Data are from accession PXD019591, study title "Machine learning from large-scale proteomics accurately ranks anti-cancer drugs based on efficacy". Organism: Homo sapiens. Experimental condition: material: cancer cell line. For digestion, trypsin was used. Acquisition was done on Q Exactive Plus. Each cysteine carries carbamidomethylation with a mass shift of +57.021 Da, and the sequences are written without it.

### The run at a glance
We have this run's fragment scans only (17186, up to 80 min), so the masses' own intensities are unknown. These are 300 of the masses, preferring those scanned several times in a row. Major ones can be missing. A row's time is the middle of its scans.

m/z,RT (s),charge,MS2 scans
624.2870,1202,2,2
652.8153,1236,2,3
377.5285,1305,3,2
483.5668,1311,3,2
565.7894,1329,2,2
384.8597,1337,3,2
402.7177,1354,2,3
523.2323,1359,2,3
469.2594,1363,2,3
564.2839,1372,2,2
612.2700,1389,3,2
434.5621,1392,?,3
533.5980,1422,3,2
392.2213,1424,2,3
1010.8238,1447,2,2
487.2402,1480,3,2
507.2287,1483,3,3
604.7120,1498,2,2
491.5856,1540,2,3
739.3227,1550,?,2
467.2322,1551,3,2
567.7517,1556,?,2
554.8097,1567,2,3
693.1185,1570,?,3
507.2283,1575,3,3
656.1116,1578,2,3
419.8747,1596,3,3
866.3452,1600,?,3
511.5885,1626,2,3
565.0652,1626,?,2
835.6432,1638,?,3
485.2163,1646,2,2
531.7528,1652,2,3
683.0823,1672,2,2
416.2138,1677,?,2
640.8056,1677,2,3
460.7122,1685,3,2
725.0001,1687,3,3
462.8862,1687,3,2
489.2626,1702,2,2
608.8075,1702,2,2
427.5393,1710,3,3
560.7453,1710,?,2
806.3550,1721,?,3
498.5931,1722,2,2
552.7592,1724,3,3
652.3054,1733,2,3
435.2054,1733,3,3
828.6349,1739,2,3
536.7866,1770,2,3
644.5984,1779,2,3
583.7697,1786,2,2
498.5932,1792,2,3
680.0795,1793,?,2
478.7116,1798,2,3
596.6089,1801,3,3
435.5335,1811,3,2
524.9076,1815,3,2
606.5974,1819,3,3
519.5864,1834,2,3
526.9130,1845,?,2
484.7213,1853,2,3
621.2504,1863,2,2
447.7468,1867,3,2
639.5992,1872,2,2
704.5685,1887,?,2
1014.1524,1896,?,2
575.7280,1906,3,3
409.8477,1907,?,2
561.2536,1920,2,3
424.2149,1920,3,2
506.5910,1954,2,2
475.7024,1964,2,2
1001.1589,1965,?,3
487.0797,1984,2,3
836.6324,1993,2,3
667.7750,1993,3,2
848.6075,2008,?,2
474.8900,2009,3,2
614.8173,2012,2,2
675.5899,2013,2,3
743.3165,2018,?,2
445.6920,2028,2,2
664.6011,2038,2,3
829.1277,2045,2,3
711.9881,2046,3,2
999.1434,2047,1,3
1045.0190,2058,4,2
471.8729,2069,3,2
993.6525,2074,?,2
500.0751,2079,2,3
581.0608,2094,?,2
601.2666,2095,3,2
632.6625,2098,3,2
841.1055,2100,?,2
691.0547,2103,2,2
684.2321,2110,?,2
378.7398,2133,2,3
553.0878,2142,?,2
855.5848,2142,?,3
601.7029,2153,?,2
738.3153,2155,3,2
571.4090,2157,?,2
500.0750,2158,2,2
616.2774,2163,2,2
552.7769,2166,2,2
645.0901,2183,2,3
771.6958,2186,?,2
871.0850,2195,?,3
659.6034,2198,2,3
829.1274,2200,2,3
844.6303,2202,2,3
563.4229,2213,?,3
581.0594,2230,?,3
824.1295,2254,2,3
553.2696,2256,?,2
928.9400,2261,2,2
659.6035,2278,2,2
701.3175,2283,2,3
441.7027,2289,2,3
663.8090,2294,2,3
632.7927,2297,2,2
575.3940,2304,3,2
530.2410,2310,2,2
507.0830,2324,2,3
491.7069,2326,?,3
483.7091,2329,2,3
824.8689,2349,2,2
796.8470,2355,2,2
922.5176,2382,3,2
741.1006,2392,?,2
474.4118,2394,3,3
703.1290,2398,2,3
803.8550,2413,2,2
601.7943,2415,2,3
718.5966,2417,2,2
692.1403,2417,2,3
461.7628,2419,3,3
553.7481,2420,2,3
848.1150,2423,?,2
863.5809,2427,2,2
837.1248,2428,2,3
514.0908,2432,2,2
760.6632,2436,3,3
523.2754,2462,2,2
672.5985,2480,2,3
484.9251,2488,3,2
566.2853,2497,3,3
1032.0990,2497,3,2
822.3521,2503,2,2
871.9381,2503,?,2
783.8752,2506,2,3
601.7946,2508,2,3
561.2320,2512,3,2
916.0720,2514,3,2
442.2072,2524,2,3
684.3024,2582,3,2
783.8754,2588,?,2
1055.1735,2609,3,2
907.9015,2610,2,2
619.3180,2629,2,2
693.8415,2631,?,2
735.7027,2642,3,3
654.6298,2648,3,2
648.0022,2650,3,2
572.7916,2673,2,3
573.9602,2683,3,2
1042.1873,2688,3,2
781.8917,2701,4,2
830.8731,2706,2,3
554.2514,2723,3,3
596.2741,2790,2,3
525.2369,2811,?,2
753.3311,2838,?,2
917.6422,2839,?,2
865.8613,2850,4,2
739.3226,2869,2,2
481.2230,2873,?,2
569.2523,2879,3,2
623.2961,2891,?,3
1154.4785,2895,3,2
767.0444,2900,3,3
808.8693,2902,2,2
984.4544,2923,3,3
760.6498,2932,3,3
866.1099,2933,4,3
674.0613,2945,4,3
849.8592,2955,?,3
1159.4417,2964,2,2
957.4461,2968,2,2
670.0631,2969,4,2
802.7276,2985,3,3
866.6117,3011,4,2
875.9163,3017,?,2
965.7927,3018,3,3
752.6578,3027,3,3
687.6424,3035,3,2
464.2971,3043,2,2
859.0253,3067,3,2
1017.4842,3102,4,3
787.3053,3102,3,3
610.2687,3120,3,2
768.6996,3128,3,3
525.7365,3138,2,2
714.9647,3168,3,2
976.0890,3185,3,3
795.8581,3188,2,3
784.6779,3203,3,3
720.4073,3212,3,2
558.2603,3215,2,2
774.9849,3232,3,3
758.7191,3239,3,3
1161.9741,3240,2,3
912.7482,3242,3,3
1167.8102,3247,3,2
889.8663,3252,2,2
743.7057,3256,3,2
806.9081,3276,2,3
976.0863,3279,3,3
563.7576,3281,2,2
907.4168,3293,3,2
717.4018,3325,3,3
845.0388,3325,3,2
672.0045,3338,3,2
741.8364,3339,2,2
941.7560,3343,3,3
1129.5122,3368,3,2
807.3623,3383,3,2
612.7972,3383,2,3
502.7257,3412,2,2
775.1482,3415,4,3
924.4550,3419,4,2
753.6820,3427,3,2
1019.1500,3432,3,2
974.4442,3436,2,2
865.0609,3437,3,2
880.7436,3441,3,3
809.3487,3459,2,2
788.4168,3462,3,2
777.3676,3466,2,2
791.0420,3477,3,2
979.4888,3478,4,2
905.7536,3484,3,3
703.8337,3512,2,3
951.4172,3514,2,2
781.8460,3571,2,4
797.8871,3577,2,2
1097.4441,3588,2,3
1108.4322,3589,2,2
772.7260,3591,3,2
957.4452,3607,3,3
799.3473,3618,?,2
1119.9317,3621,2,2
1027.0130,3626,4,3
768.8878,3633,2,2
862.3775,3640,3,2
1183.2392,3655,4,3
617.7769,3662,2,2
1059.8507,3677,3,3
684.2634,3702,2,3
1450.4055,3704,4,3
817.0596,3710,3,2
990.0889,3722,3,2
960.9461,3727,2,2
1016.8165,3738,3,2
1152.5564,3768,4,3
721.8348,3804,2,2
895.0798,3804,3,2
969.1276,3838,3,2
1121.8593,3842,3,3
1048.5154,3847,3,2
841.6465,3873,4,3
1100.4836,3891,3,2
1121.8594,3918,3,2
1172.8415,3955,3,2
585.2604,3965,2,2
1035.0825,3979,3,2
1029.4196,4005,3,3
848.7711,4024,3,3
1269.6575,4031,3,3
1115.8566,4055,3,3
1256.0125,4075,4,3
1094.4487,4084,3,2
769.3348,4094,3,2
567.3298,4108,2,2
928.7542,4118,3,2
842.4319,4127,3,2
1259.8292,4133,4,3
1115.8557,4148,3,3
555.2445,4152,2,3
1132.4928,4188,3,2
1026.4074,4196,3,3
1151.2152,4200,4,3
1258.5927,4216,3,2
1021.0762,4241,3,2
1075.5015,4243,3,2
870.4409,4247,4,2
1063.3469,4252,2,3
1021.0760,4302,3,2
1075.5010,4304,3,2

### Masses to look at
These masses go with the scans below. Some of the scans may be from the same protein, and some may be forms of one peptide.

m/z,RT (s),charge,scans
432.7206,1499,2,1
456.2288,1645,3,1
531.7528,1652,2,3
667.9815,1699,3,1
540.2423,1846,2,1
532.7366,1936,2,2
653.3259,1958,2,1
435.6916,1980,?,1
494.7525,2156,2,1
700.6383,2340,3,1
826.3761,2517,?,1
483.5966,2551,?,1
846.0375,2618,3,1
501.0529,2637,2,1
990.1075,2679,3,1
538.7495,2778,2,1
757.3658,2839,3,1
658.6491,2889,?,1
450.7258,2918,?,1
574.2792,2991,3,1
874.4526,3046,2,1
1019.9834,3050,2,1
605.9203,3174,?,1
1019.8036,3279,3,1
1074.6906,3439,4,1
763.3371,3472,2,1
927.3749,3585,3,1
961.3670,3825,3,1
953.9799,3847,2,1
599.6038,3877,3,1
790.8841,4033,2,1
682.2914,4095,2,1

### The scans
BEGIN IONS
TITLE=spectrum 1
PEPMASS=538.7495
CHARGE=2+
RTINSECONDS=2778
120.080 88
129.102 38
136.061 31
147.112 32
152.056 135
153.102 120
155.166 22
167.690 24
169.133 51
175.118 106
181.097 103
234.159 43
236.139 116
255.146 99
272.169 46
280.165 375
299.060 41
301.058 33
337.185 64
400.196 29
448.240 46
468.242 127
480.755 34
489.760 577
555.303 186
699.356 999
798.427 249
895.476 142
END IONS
Ion assignments: 175.12 [y1] | 272.17 [y2] | 555.30 [y4] | 699.36 [y6] | 798.43 [y7] | 895.48 [y8] | 448.24 [y8++] | 255.15 [y2-NH3] | 181.10 [b2-H3PO4] | 280.17 [b3-H3PO4] | 337.19 [b4-H3PO4] | 489.76 [prec-H3PO4++]
Candidates, best first:
* T[Phospho]PVGSPWPR [0.99]
From: Ras-related protein Rab-34, isoform NARR (RAB34, P0DI83)

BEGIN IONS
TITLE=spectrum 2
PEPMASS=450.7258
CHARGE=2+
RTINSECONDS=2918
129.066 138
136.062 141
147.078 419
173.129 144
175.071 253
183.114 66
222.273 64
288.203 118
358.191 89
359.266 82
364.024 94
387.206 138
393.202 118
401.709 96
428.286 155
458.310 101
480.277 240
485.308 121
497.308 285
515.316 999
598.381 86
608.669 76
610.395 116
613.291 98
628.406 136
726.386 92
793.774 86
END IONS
Ion assignments: 359.27 [y3] | 613.29 [y5] | 726.39 [y6] | 175.07 [b2] | 428.29 [y4-H3PO4] | 515.32 [y5-H3PO4] | 628.41 [y6-H3PO4] | 147.08 [a2]
Candidates, best first:
* SSISS[Phospho]VLK [0.60]
From: RNA-binding protein FXR1 (FXR1, P51114) (or a close relative), if the peptide is right

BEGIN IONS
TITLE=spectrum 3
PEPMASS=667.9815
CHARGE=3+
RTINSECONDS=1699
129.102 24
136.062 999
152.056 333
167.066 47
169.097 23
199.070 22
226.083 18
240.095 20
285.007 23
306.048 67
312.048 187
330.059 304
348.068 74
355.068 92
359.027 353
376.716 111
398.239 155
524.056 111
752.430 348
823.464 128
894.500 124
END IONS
Ion assignments: 398.24 [y4] | 752.43 [y7] | 376.72 [y7++] | 823.46 [y8] | 894.50 [y9] | 129.10 [y1-H2O] | 199.07 [b2-NH3]
Candidates, best first:
* QSSGPSSS[Phospho]PAAAAAPEKPGPK [0.35]
* QSSGPSS[Phospho]SPAAAAAPEKPGPK [0.10]
* QSSGPS[Phospho]SSPAAAAAPEKPGPK [0.05]
* QSS[Phospho]GPSSSPAAAAAPEKPGPK [0.05]
The site of the modification is ambiguous.
From: CAP-Gly domain-containing linker protein 2 (CLIP2, Q9UDT6), if the peptide is right

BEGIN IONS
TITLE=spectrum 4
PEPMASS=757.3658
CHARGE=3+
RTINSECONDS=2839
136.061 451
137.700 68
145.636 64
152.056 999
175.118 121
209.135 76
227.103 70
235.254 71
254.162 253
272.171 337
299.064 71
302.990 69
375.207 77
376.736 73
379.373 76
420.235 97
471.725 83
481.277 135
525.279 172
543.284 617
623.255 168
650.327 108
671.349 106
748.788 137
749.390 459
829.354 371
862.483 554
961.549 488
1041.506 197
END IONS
Ion assignments: 175.12 [y1] | 272.17 [y2] | 623.26 [y5] | 254.16 [b2] | 650.33 [b6] | 749.39 [b7] | 375.21 [b7++] | 862.48 [b8] | 961.55 [b9] | 481.28 [b9++] | 525.28 [y5-H3PO4] | 420.24 [b4-H2O]
Candidates, best first:
* RPPSPDVIVLSDNEQPSS[Phospho]PR [0.50]
* RPPSPDVIVLS[Phospho]DNEQPSSPR [0.30]
* RPPSPDVIVLSDNEQPS[Phospho]SPR [0.10]
The site of the modification is ambiguous.
From: Transcriptional repressor p66-alpha (GATAD2A, Q86YP4)

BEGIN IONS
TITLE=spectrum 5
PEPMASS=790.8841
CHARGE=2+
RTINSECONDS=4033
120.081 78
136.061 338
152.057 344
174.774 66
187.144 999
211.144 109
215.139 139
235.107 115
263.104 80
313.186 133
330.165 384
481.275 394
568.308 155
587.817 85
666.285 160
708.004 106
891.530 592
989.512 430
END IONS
Ion assignments: 666.29 [y6] | 989.51 [y9] | 215.14 [b2] | 330.17 [b3] | 313.19 [y3-H3PO4] | 481.28 [y5-H3PO4] | 568.31 [y6-H3PO4] | 891.53 [y9-H3PO4] | 187.14 [a2] | 211.14 [internal-PL] | 235.11 [internal-DF-CO] | 263.10 [internal-DF] | 120.08 [F immonium]
Candidates, best first:
* TLDFDPLLSPAS[Phospho]PK [0.90]
From: Akirin-2 (AKIRIN2, Q53H80)

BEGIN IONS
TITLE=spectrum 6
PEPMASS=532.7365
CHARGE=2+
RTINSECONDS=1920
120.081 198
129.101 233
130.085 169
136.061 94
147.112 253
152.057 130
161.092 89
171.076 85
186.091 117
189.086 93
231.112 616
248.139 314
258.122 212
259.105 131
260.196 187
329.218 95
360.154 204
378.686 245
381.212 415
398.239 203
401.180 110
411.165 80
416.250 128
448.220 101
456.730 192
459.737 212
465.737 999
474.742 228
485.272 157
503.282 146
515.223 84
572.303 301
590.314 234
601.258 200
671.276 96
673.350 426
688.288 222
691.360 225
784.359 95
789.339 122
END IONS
Ion assignments: 147.11 [y1] | 260.20 [y2] | 601.26 [y5] | 688.29 [y6] | 789.34 [y7] | 129.10 [y1-H2O] | 130.09 [y1-NH3] | 329.22 [y3-H3PO4] | 416.25 [y4-H3PO4] | 503.28 [y5-H3PO4] | 590.31 [y6-H3PO4] | 691.36 [y7-H3PO4] | 258.12 [b2-H2O] | 259.11 [b2-NH3] | 360.15 [b3-NH3] | 248.14 [a2] | 120.08 [F immonium]
Candidates, best first:
* QFTSSSS[Phospho]IK [0.85]
* QFTSSS[Phospho]SIK [0.10]
The site of the modification is ambiguous.
From: Keratin, type I cytoskeletal 17 (KRT17, Q04695) (or a close relative), a common contaminant

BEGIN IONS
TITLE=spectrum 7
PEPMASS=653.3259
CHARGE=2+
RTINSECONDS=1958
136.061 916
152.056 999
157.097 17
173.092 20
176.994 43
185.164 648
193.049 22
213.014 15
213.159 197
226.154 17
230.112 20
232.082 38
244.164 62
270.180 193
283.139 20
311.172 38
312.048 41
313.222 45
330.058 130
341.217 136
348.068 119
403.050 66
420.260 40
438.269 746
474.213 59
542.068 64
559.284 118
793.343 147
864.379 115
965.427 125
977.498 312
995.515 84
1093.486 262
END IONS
Ion assignments: 244.16 [y2] | 438.27 [y4] | 793.34 [y7] | 864.38 [y8] | 1093.49 [y11] | 213.16 [b2] | 270.18 [b3] | 341.22 [b4] | 965.43 [b10] | 226.15 [y2-H2O] | 420.26 [y4-H2O] | 474.21 [y9-H2O++] | 995.52 [y11-H3PO4] | 185.16 [a2] | 313.22 [a4] | 157.10 [internal-VG] | 173.09 [internal-AT] | 230.11 [internal-GAT]
Candidates, best first:
* LVGATATSS[Phospho]PPPK [0.75]
* LVGATAT[Phospho]SSPPPK [0.10]
* LVGATATS[Phospho]SPPPK [0.10]
The site of the modification is ambiguous.
From: UAP56-interacting factor (FYTTD1, Q96QD9)

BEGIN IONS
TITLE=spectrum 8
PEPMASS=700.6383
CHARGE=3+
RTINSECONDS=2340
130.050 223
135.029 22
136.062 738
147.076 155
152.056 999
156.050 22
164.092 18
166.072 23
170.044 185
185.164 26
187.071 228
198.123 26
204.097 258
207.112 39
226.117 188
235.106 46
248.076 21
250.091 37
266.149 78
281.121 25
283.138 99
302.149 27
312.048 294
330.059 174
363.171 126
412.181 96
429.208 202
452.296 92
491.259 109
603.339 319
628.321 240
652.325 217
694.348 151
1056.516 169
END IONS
Ion assignments: 147.08 [y1] | 204.10 [y2] | 429.21 [y4] | 694.35 [y7] | 1056.52 [y10] | 235.11 [b2] | 130.05 [y1-NH3] | 187.07 [y2-NH3] | 412.18 [y4-NH3] | 207.11 [a2] | 266.15 [internal-PPA] | 283.14 [internal-PQG] | 491.26 [internal-PPAPQ] | 628.32 [internal-PQHPPA]
Candidates, best first:
* YAQTS[Phospho]PQGMPQHPPAPQGQ [0.80]
* YAQT[Phospho]SPQGMPQHPPAPQGQ [0.10]
The site of the modification is ambiguous.
From: Far upstream element-binding protein 1 (FUBP1, Q96AE4)

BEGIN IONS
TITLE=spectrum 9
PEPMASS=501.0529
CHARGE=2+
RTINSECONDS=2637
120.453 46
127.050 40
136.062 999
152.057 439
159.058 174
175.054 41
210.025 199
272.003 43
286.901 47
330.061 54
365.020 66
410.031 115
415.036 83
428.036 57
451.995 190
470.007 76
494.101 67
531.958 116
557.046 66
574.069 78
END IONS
Ion assignments: no ion series assigned
Candidates, best first: not identified

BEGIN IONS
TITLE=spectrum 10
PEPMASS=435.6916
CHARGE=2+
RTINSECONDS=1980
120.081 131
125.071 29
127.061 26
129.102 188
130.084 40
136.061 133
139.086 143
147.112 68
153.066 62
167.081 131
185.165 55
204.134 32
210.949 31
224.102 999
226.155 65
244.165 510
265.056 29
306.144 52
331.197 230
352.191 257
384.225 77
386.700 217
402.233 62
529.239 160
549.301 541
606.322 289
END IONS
Ion assignments: 147.11 [y1] | 244.17 [y2] | 331.20 [y3] | 402.23 [y4] | 549.30 [y5] | 606.32 [y6] | 352.19 [y7++] | 265.06 [b2] | 129.10 [y1-H2O] | 130.08 [y1-NH3] | 226.16 [y2-H2O] | 384.23 [y4-H2O] | 167.08 [b2-H3PO4] | 224.10 [b3-H3PO4] | 529.24 [b6-H3PO4] | 386.70 [prec-H3PO4++] | 306.14 [internal-FAS] | 120.08 [F immonium]
Candidates, best first:
* S[Phospho]PGFASPK [0.99]
From: Nuclear pore complex protein Nup153 (NUP153, P49790)

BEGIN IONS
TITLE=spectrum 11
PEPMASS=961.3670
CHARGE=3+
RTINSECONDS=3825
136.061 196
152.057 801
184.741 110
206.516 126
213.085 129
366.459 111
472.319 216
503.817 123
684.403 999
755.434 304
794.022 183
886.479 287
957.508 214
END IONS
Ion assignments: 472.32 [y4] | 684.40 [y6] | 755.43 [y7] | 886.48 [y8] | 957.51 [y9] | 213.09 [internal-PD]
Candidates, best first:
* S[Phospho]MMGDDEDACSDTEATEAMAPDILAR [0.20]
* SMMGDDEDACS[Phospho]DTEATEAMAPDILAR [0.15]
* SMMGDDEDACSDTEAT[Phospho]EAMAPDILAR [0.10]
* SMMGDDEDACSDT[Phospho]EATEAMAPDILAR [0.10]
The site of the modification is ambiguous.
From: Protein phosphatase inhibitor 2 (PPP1R2, P41236), if the peptide is right

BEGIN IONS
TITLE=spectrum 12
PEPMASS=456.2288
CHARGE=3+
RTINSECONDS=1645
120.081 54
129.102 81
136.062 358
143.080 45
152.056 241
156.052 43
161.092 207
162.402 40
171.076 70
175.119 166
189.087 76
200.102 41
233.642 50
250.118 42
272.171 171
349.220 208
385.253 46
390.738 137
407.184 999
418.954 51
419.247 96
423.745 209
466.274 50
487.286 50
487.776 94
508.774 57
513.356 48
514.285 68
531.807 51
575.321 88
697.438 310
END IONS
Ion assignments: 175.12 [y1] | 272.17 [y2] | 385.25 [y3] | 513.36 [y4] | 697.44 [y6] | 349.22 [y6++] | 189.09 [b2] | 390.74 [y7-H3PO4++] | 171.08 [b2-H2O] | 161.09 [a2]
Candidates, best first:
* TSAQTT[Phospho]PSKIPR [0.90]
From: Centrosomal protein 43 (CEP43, O95684)

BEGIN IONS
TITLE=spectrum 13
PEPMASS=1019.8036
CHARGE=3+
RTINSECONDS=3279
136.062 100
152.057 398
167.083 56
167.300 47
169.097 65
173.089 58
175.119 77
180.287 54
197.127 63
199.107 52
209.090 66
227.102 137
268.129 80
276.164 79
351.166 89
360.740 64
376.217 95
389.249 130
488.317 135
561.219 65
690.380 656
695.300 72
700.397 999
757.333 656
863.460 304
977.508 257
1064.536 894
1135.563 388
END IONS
Ion assignments: 175.12 [y1] | 276.16 [y2] | 389.25 [y3] | 488.32 [y4] | 700.40 [y6] | 863.46 [y7] | 977.51 [y8] | 1064.54 [y9] | 1135.56 [y10] | 197.13 [b2-H3PO4] | 690.38 [b7-H3PO4] | 169.10 [internal-PA] | 199.11 [internal-PE-CO] | 209.09 [internal-PE-H2O] | 227.10 [internal-PE]
Candidates, best first:
* IT[Phospho]PEPAVSNTEEPSTTSTASNYPDVLTR [0.60]
* ITPEPAVSNTEEPSTT[Phospho]STASNYPDVLTR [0.05]
* ITPEPAVSNTEEPSTTS[Phospho]TASNYPDVLTR [0.05]
The site of the modification is ambiguous.
From: Nuclear pore complex protein Nup153 (NUP153, P49790), if the peptide is right

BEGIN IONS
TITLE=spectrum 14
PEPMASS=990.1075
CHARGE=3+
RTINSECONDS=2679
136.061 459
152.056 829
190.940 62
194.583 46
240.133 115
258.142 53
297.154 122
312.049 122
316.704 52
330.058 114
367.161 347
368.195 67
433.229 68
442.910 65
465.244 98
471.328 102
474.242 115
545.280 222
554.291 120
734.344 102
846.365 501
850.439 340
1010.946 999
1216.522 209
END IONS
Ion assignments: no ion series assigned
Candidates, best first: no confident match

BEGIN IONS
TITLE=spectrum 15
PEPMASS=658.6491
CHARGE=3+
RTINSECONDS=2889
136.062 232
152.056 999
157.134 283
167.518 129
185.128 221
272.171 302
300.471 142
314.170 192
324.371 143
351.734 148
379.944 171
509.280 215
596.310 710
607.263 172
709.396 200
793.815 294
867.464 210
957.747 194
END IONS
Ion assignments: 272.17 [y2] | 607.26 [y5] | 185.13 [b2] | 314.17 [b3] | 509.28 [y5-H3PO4] | 596.31 [y6-H3PO4] | 709.40 [y7-H3PO4] | 867.46 [y9-H3PO4] | 157.13 [a2]
Candidates, best first:
* ALEVAGPDGQASAISPAS[Phospho]PR [0.90]
From: Break repair meiotic recombinase recruitment factor 1 (BRME1, Q0VDD7)

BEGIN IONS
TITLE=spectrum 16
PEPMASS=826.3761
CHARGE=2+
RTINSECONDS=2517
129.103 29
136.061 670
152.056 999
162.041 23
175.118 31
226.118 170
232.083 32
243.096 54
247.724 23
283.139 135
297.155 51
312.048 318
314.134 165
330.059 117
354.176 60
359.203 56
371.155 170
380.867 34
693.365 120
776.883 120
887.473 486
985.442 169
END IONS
Ion assignments: 175.12 [y1] | 359.20 [y3] | 985.44 [y9] | 243.10 [b2] | 314.13 [b3] | 371.16 [b4] | 693.37 [y7-H3PO4] | 887.47 [y9-H3PO4] | 226.12 [internal-AGP] | 283.14 [internal-GPQ] | 297.16 [internal-PQA] | 354.18 [internal-AGPQ]
Candidates, best first:
* [Acetyl]-AEAGPQAPPPPGT[Phospho]PSR [0.90]
From: Transcription factor E2F4 (E2F4, Q16254)

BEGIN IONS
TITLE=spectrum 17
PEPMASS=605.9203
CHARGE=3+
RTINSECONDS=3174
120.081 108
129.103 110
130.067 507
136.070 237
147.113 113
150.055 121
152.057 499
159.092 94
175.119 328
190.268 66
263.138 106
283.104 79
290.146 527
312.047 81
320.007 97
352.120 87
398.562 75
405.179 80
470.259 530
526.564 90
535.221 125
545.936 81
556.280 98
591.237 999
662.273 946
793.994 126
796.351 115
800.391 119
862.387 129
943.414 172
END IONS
Ion assignments: 175.12 [y1] | 290.15 [y2] | 591.24 [y5] | 662.27 [y6] | 862.39 [y8] | 943.41 [b8-H3PO4] | 159.09 [W immonium]
Candidates, best first:
* KDELS[Phospho]DWSLAGEDDR [0.95]
From: RNA-binding protein FXR1 (FXR1, P51114)

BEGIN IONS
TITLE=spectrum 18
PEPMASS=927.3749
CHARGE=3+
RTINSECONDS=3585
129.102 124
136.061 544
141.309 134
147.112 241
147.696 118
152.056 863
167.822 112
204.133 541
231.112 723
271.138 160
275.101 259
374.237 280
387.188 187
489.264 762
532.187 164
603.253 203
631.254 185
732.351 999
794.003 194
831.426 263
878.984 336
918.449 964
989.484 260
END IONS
Ion assignments: 147.11 [y1] | 204.13 [y2] | 374.24 [y4] | 489.26 [y5] | 732.35 [y7] | 831.43 [y8] | 918.45 [y9] | 989.48 [y10] | 532.19 [b5] | 631.25 [b6] | 129.10 [y1-H2O]
Candidates, best first:
* TDEDAVLMDGMT[Phospho]ESDTASVNEN[Deamidated]GLGK [0.80]
From: a variant or close relative of RNA-binding protein FXR1 (FXR1, P51114), if the peptide is right

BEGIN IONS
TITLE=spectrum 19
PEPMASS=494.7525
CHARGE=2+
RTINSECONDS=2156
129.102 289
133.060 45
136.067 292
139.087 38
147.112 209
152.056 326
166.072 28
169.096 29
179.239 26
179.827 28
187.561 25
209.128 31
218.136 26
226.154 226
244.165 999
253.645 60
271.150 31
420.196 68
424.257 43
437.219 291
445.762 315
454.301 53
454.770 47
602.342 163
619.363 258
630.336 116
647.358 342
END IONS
Ion assignments: no ion series assigned
Candidates, best first: not identified

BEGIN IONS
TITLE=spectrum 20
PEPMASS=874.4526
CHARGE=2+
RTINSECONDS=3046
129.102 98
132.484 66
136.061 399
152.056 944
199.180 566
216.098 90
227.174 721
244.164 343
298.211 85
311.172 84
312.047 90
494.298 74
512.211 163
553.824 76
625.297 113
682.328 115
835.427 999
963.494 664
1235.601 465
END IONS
Ion assignments: 244.16 [y2] | 512.21 [y4] | 625.30 [y5] | 835.43 [y7] | 963.49 [y9] | 1235.60 [y12] | 682.33 [y13++] | 227.17 [b2] | 298.21 [b3] | 129.10 [y1-H2O] | 199.18 [a2] | 216.10 [internal-SQ]
Candidates, best first:
* LLASQGSQGAPLLST[Phospho]PK [0.65]
* LLASQGSQGAPLLS[Phospho]TPK [0.35]
The site of the modification is ambiguous.
From: Kinesin-like protein KIF22 (KIF22, Q14807)

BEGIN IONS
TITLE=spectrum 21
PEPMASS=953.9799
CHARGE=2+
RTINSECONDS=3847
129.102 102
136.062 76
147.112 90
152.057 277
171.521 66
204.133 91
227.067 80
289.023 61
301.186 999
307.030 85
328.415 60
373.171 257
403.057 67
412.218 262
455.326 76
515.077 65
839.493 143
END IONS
Ion assignments: 147.11 [y1] | 204.13 [y2] | 301.19 [y3] | 839.49 [y8] | 373.17 [b4] | 129.10 [y1-H2O] | 412.22 [y4-NH3]
Candidates, best first:
* SGLDLNTSLS[Phospho]PSLLQPGK [0.65]
* SGLDLNTS[Phospho]LSPSLLQPGK [0.15]
* SGLDLNT[Phospho]SLSPSLLQPGK [0.05]
The site of the modification is ambiguous.
From: DNA endonuclease RBBP8 (RBBP8, Q99708)

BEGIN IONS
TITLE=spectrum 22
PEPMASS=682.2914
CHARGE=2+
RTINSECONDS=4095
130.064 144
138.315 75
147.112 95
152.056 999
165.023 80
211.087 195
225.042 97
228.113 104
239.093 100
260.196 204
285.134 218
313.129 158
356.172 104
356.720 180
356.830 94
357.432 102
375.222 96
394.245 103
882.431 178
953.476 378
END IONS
Ion assignments: 147.11 [y1] | 260.20 [y2] | 375.22 [y3] | 882.43 [y7] | 953.48 [y8] | 313.13 [b3-H3PO4]
Candidates, best first:
* GS[Phospho]WACSIFDLK [0.99]
From: Dedicator of cytokinesis protein 7 (DOCK7, Q96N67)

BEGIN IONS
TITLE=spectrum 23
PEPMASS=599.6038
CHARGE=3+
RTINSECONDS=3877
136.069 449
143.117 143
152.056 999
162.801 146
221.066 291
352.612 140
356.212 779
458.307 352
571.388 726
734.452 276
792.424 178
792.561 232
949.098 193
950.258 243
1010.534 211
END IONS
Ion assignments: 458.31 [y4] | 571.39 [y5] | 734.45 [y6] | 950.26 [b7]
Candidates, best first:
* RTS[Phospho]S[Phospho]EDNLYLAVLR [0.40]
* RT[Phospho]S[Phospho]SEDNLYLAVLR [0.25]
* RT[Phospho]SS[Phospho]EDNLYLAVLR [0.25]
The site of the modification is ambiguous.
From: Isoform 4 of Plectin (PLEC, Q15149-4)

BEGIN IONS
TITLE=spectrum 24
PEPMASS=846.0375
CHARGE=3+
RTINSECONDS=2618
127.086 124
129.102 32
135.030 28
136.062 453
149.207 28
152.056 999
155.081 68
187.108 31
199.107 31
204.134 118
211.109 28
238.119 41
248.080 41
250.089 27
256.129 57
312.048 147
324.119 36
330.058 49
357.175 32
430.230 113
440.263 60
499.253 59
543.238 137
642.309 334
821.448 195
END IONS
Ion assignments: 204.13 [y2] | 430.23 [y4] | 155.08 [b2] | 256.13 [b3] | 357.18 [b4] | 543.24 [b6] | 129.10 [y1-H2O] | 187.11 [y2-NH3] | 499.25 [y5-H3PO4] | 821.45 [y8-H3PO4] | 238.12 [b3-H2O] | 127.09 [a2]
Candidates, best first:
* GPTTGEGALDLSDVHS[Phospho]PPKS[Phospho]PEGK [0.75]
* GPTTGEGALDLS[Phospho]DVHSPPKS[Phospho]PEGK [0.15]
The site of the modification is ambiguous.
From: Centrosomal protein 43 (CEP43, O95684)

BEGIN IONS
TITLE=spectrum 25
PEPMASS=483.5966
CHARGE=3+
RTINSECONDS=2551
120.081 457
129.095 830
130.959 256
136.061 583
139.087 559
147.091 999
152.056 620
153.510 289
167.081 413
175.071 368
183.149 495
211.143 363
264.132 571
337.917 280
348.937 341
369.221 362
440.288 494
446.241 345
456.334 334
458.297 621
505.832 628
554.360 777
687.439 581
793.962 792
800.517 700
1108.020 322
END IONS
Ion assignments: 458.30 [y4] | 687.44 [y6] | 800.52 [y7] | 505.83 [y9++] | 554.36 [y10++] | 175.07 [b2] | 440.29 [y4-H2O]
Candidates, best first:
* SSS[Phospho]PPILTKPTLK [0.85]
* S[Phospho]SSPPILTKPTLK [0.05]
The site of the modification is ambiguous.
From: Histone acetyltransferase KAT6A (KAT6A, Q92794)

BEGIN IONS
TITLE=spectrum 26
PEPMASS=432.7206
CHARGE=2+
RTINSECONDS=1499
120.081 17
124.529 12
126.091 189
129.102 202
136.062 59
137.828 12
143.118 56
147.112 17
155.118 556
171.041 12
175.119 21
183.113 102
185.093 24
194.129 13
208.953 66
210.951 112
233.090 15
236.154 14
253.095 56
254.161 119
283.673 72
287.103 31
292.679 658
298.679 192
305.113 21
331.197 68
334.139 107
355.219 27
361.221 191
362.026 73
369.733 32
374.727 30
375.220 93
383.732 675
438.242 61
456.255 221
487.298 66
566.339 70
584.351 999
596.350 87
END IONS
Ion assignments: 147.11 [y1] | 331.20 [y3] | 487.30 [y4] | 584.35 [y5] | 292.68 [y5++] | 129.10 [y1-H2O] | 566.34 [y5-H2O] | 283.67 [y5-H2O++] | 183.11 [b2-H3PO4] | 253.10 [a2] | 383.73 [prec-H3PO4++] | 185.09 [internal-PS] | 254.16 [internal-PR] | 438.24 [internal-PRPS]
Candidates, best first:
* S[Phospho]LPRPSK [0.85]
* S[Phospho]IPRPSK [0.05]
The sequence fits with Ile and with Leu.
From: Neuron navigator 2 (NAV2, Q8IVL1) (or a close relative)

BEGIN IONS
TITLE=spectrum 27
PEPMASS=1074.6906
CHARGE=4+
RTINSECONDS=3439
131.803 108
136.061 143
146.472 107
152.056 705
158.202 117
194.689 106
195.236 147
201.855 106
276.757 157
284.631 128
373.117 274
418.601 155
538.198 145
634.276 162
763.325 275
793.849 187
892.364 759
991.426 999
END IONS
Ion assignments: 634.28 [y5] | 763.33 [y6] | 892.36 [y7] | 991.43 [y8] | 373.12 [internal-PCD]
Candidates, best first:
* LSSSEETESTQCCPGSPVAQTES[Phospho]PCDLSSIVEEENTDR [0.15]
* LSSSEETESTQCCPGS[Phospho]PVAQTESPCDLSSIVEEENTDR [0.15]
* LSSSEETESTQCCPGSPVAQTESPCDLS[Phospho]SIVEEENTDR [0.10]
The site of the modification is ambiguous.
From: A-kinase anchor protein 13 (AKAP13, Q12802), if the peptide is right

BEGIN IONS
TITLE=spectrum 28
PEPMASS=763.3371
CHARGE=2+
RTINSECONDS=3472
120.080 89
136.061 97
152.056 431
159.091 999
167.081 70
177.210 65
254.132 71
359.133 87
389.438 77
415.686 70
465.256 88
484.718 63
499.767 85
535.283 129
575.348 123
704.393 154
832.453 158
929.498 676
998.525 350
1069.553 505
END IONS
Ion assignments: 575.35 [y5] | 704.39 [y6] | 832.45 [y7] | 929.50 [y8] | 465.26 [y8++] | 359.13 [b3] | 998.53 [y9-H3PO4] | 499.77 [y9-H3PO4++] | 1069.55 [y10-H3PO4] | 535.28 [y10-H3PO4++] | 159.09 [W immonium]
Candidates, best first:
* DGWAS[Phospho]PQESSLLR [0.99]
From: Pleckstrin homology domain-containing family G member 1 (PLEKHG1, Q9ULL1)

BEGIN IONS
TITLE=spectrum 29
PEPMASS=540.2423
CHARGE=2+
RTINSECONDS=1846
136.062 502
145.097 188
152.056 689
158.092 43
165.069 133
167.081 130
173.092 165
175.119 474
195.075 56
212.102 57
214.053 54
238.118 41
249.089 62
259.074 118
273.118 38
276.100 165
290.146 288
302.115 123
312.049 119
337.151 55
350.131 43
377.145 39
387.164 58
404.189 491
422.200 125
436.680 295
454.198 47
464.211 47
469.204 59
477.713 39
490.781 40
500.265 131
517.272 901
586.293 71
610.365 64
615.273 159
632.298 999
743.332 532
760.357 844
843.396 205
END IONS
Ion assignments: 175.12 [y1] | 290.15 [y2] | 404.19 [y3] | 517.27 [y4] | 632.30 [y5] | 760.36 [y6] | 454.20 [y7++] | 173.09 [b2] | 158.09 [y1-NH3] | 273.12 [y2-NH3] | 387.16 [y3-NH3] | 615.27 [y5-NH3] | 743.33 [y6-NH3] | 843.40 [y7-CH4SO] | 422.20 [y7-CH4SO++] | 302.12 [b3-H2O] | 145.10 [a2] | 249.09 [internal-TM[Oxidation]] | 276.10 [internal-M[Oxidation]Q] | 377.15 [internal-TM[Oxidation]Q]
Candidates, best first:
* ATM[Oxidation]QN[Deamidated]LNDR [0.98]
From: Keratin, type I cytoskeletal 17 (KRT17, Q04695) (or a close relative), a common contaminant

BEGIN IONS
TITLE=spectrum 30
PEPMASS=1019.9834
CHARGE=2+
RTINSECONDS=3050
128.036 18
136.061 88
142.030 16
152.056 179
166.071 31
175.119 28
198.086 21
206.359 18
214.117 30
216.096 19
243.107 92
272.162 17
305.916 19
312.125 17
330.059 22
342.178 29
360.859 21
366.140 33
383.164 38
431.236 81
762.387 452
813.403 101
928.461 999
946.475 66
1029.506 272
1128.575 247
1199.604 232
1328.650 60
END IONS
Ion assignments: 175.12 [y1] | 431.24 [y3] | 762.39 [y6] | 214.12 [b2] | 342.18 [b3] | 813.40 [b8] | 928.46 [y8-H3PO4] | 1029.51 [y9-H3PO4] | 1128.58 [y10-H3PO4] | 1199.60 [y11-H3PO4] | 1328.65 [y12-H3PO4] | 198.09 [internal-QS-H2O] | 216.10 [internal-QS] | 243.11 [internal-NQ] | 272.16 [internal-SAL]
Candidates, best first:
* VNQSALEAVTPS[Phospho]PSFQQR [0.65]
* VNQSALEAVT[Phospho]PSPSFQQR [0.35]
The site of the modification is ambiguous.
From: DCC-interacting protein 13-alpha (APPL1, Q9UKG1)

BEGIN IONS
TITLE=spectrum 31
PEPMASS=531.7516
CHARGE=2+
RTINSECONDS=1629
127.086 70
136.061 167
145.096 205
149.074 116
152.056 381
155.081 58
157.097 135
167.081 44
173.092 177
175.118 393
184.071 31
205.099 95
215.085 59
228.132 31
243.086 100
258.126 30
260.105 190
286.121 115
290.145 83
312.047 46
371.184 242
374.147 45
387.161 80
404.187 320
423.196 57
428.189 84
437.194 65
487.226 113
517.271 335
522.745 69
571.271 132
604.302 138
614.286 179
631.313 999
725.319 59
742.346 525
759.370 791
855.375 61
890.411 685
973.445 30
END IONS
Relative to scan 29, the neutral mass is about 16.98 Da lighter. Recurring here: that scan's b2, y1, y2, y3 and y4.
Ion assignments: 175.12 [y1] | 290.15 [y2] | 404.19 [y3] | 517.27 [y4] | 631.31 [y5] | 759.37 [y6] | 890.41 [y7] | 173.09 [b2] | 387.16 [y3-NH3] | 614.29 [y5-NH3] | 742.35 [y6-NH3] | 371.18 [y6-H2O++] | 437.19 [y7-NH3++] | 973.45 [y8-H2O] | 487.23 [y8-H2O++] | 155.08 [b2-H2O] | 286.12 [b3-H2O] | 145.10 [a2] | 522.75 [prec-H2O++] | 228.13 [internal-NL] | 260.11 [internal-MQ] | 374.15 [internal-MQN]
Candidates, best first:
* ATMQNLNDR [0.99]
From: Keratin, type I cytoskeletal 17 (KRT17, Q04695) (or a close relative), a common contaminant

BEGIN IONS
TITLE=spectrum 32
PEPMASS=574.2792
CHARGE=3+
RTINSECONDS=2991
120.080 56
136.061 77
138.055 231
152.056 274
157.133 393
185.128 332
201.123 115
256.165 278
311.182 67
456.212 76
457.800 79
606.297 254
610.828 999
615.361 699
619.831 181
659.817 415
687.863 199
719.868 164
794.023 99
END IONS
Ion assignments: 615.36 [y5] | 659.82 [y11++] | 185.13 [b2] | 256.17 [b3] | 610.83 [y11-H3PO4++] | 719.87 [y13-H3PO4++] | 157.13 [a2] | 311.18 [internal-PGR] | 120.08 [F immonium]
Candidates, best first:
* ALAM[Oxidation]PGRPES[Phospho]PPVFR [0.90]
From: KN motif and ankyrin repeat domain-containing protein 2 (KANK2, Q63ZY3)

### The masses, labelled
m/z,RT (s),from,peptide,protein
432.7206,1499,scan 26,S[Phospho]LPRPSK,NAV2 (or a close relative)
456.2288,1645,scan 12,TSAQTT[Phospho]PSKIPR,CEP43
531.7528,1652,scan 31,ATMQNLNDR,"KRT17 (or a close relative), a contaminant"
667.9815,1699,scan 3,QSSGPSSS[Phospho]PAAAAAPEKPGPK (only a guess),"CLIP2, if the peptide is right"
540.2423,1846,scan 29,ATM[Oxidation]QN[Deamidated]LNDR,"KRT17 (or a close relative), a contaminant"
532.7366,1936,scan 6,QFTSSSS[Phospho]IK (site uncertain),"KRT17 (or a close relative), a contaminant"
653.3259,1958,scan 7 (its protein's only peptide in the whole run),LVGATATSS[Phospho]PPPK (site uncertain),FYTTD1 (rests on one peptide)
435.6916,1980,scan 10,S[Phospho]PGFASPK,NUP153
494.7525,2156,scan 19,unassigned,-
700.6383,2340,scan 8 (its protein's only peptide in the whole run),YAQTS[Phospho]PQGMPQHPPAPQGQ (site uncertain),FUBP1 (rests on one peptide)
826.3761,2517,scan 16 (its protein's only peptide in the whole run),[Acetyl]-AEAGPQAPPPPGT[Phospho]PSR,E2F4 (rests on one peptide)
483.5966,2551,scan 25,SSS[Phospho]PPILTKPTLK (site uncertain),KAT6A
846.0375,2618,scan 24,GPTTGEGALDLSDVHS[Phospho]PPKS[Phospho]PEGK (site uncertain),CEP43
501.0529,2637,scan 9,unassigned,-
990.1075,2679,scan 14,unassigned,-
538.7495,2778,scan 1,T[Phospho]PVGSPWPR,RAB34
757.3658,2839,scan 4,RPPSPDVIVLSDNEQPSS[Phospho]PR (site uncertain),GATAD2A
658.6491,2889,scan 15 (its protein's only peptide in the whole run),ALEVAGPDGQASAISPAS[Phospho]PR,BRME1 (rests on one peptide)
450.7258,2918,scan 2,SSISS[Phospho]VLK (uncertain),"FXR1 (or a close relative), if the peptide is right"
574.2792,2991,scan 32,ALAM[Oxidation]PGRPES[Phospho]PPVFR,KANK2
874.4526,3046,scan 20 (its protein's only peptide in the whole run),LLASQGSQGAPLLST[Phospho]PK (site uncertain),KIF22 (rests on one peptide)
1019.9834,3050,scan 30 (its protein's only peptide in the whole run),VNQSALEAVTPS[Phospho]PSFQQR (site uncertain),APPL1 (rests on one peptide)
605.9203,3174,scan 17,KDELS[Phospho]DWSLAGEDDR,FXR1
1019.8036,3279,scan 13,IT[Phospho]PEPAVSNTEEPSTTSTASNYPDVLTR (uncertain),"NUP153, if the peptide is right"
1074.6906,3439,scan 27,LSSSEETESTQCCPGSPVAQTES[Phospho]PCDLSSIVEEENTDR (only a guess),"AKAP13, if the peptide is right"
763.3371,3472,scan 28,DGWAS[Phospho]PQESSLLR,PLEKHG1
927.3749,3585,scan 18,TDEDAVLMDGMT[Phospho]ESDTASVNEN[Deamidated]GLGK (uncertain),"a variant or close relative of FXR1, if the peptide is right"
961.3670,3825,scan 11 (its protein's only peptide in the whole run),S[Phospho]MMGDDEDACSDTEATEAMAPDILAR (only a guess),"PPP1R2, if the peptide is right (rests on one peptide)"
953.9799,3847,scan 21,SGLDLNTSLS[Phospho]PSLLQPGK (site uncertain),RBBP8
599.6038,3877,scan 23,RTS[Phospho]S[Phospho]EDNLYLAVLR (site uncertain),PLEC
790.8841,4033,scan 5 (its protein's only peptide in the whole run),TLDFDPLLSPAS[Phospho]PK,AKIRIN2 (rests on one peptide)
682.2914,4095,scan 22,GS[Phospho]WACSIFDLK,DOCK7

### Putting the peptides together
- Scans 6, 29 and 31: 2 peptides of Keratin, type I cytoskeletal 17 (KRT17, Q04695), a common contaminant. These scans cover residues 7-15 and 86-94 of its 432 residues. 1 of the peptides could also come from a close relative.
- Scans 12 and 24: 2 peptides of Centrosomal protein 43 (CEP43, O95684). These scans cover residues 141-176 of its 399 residues.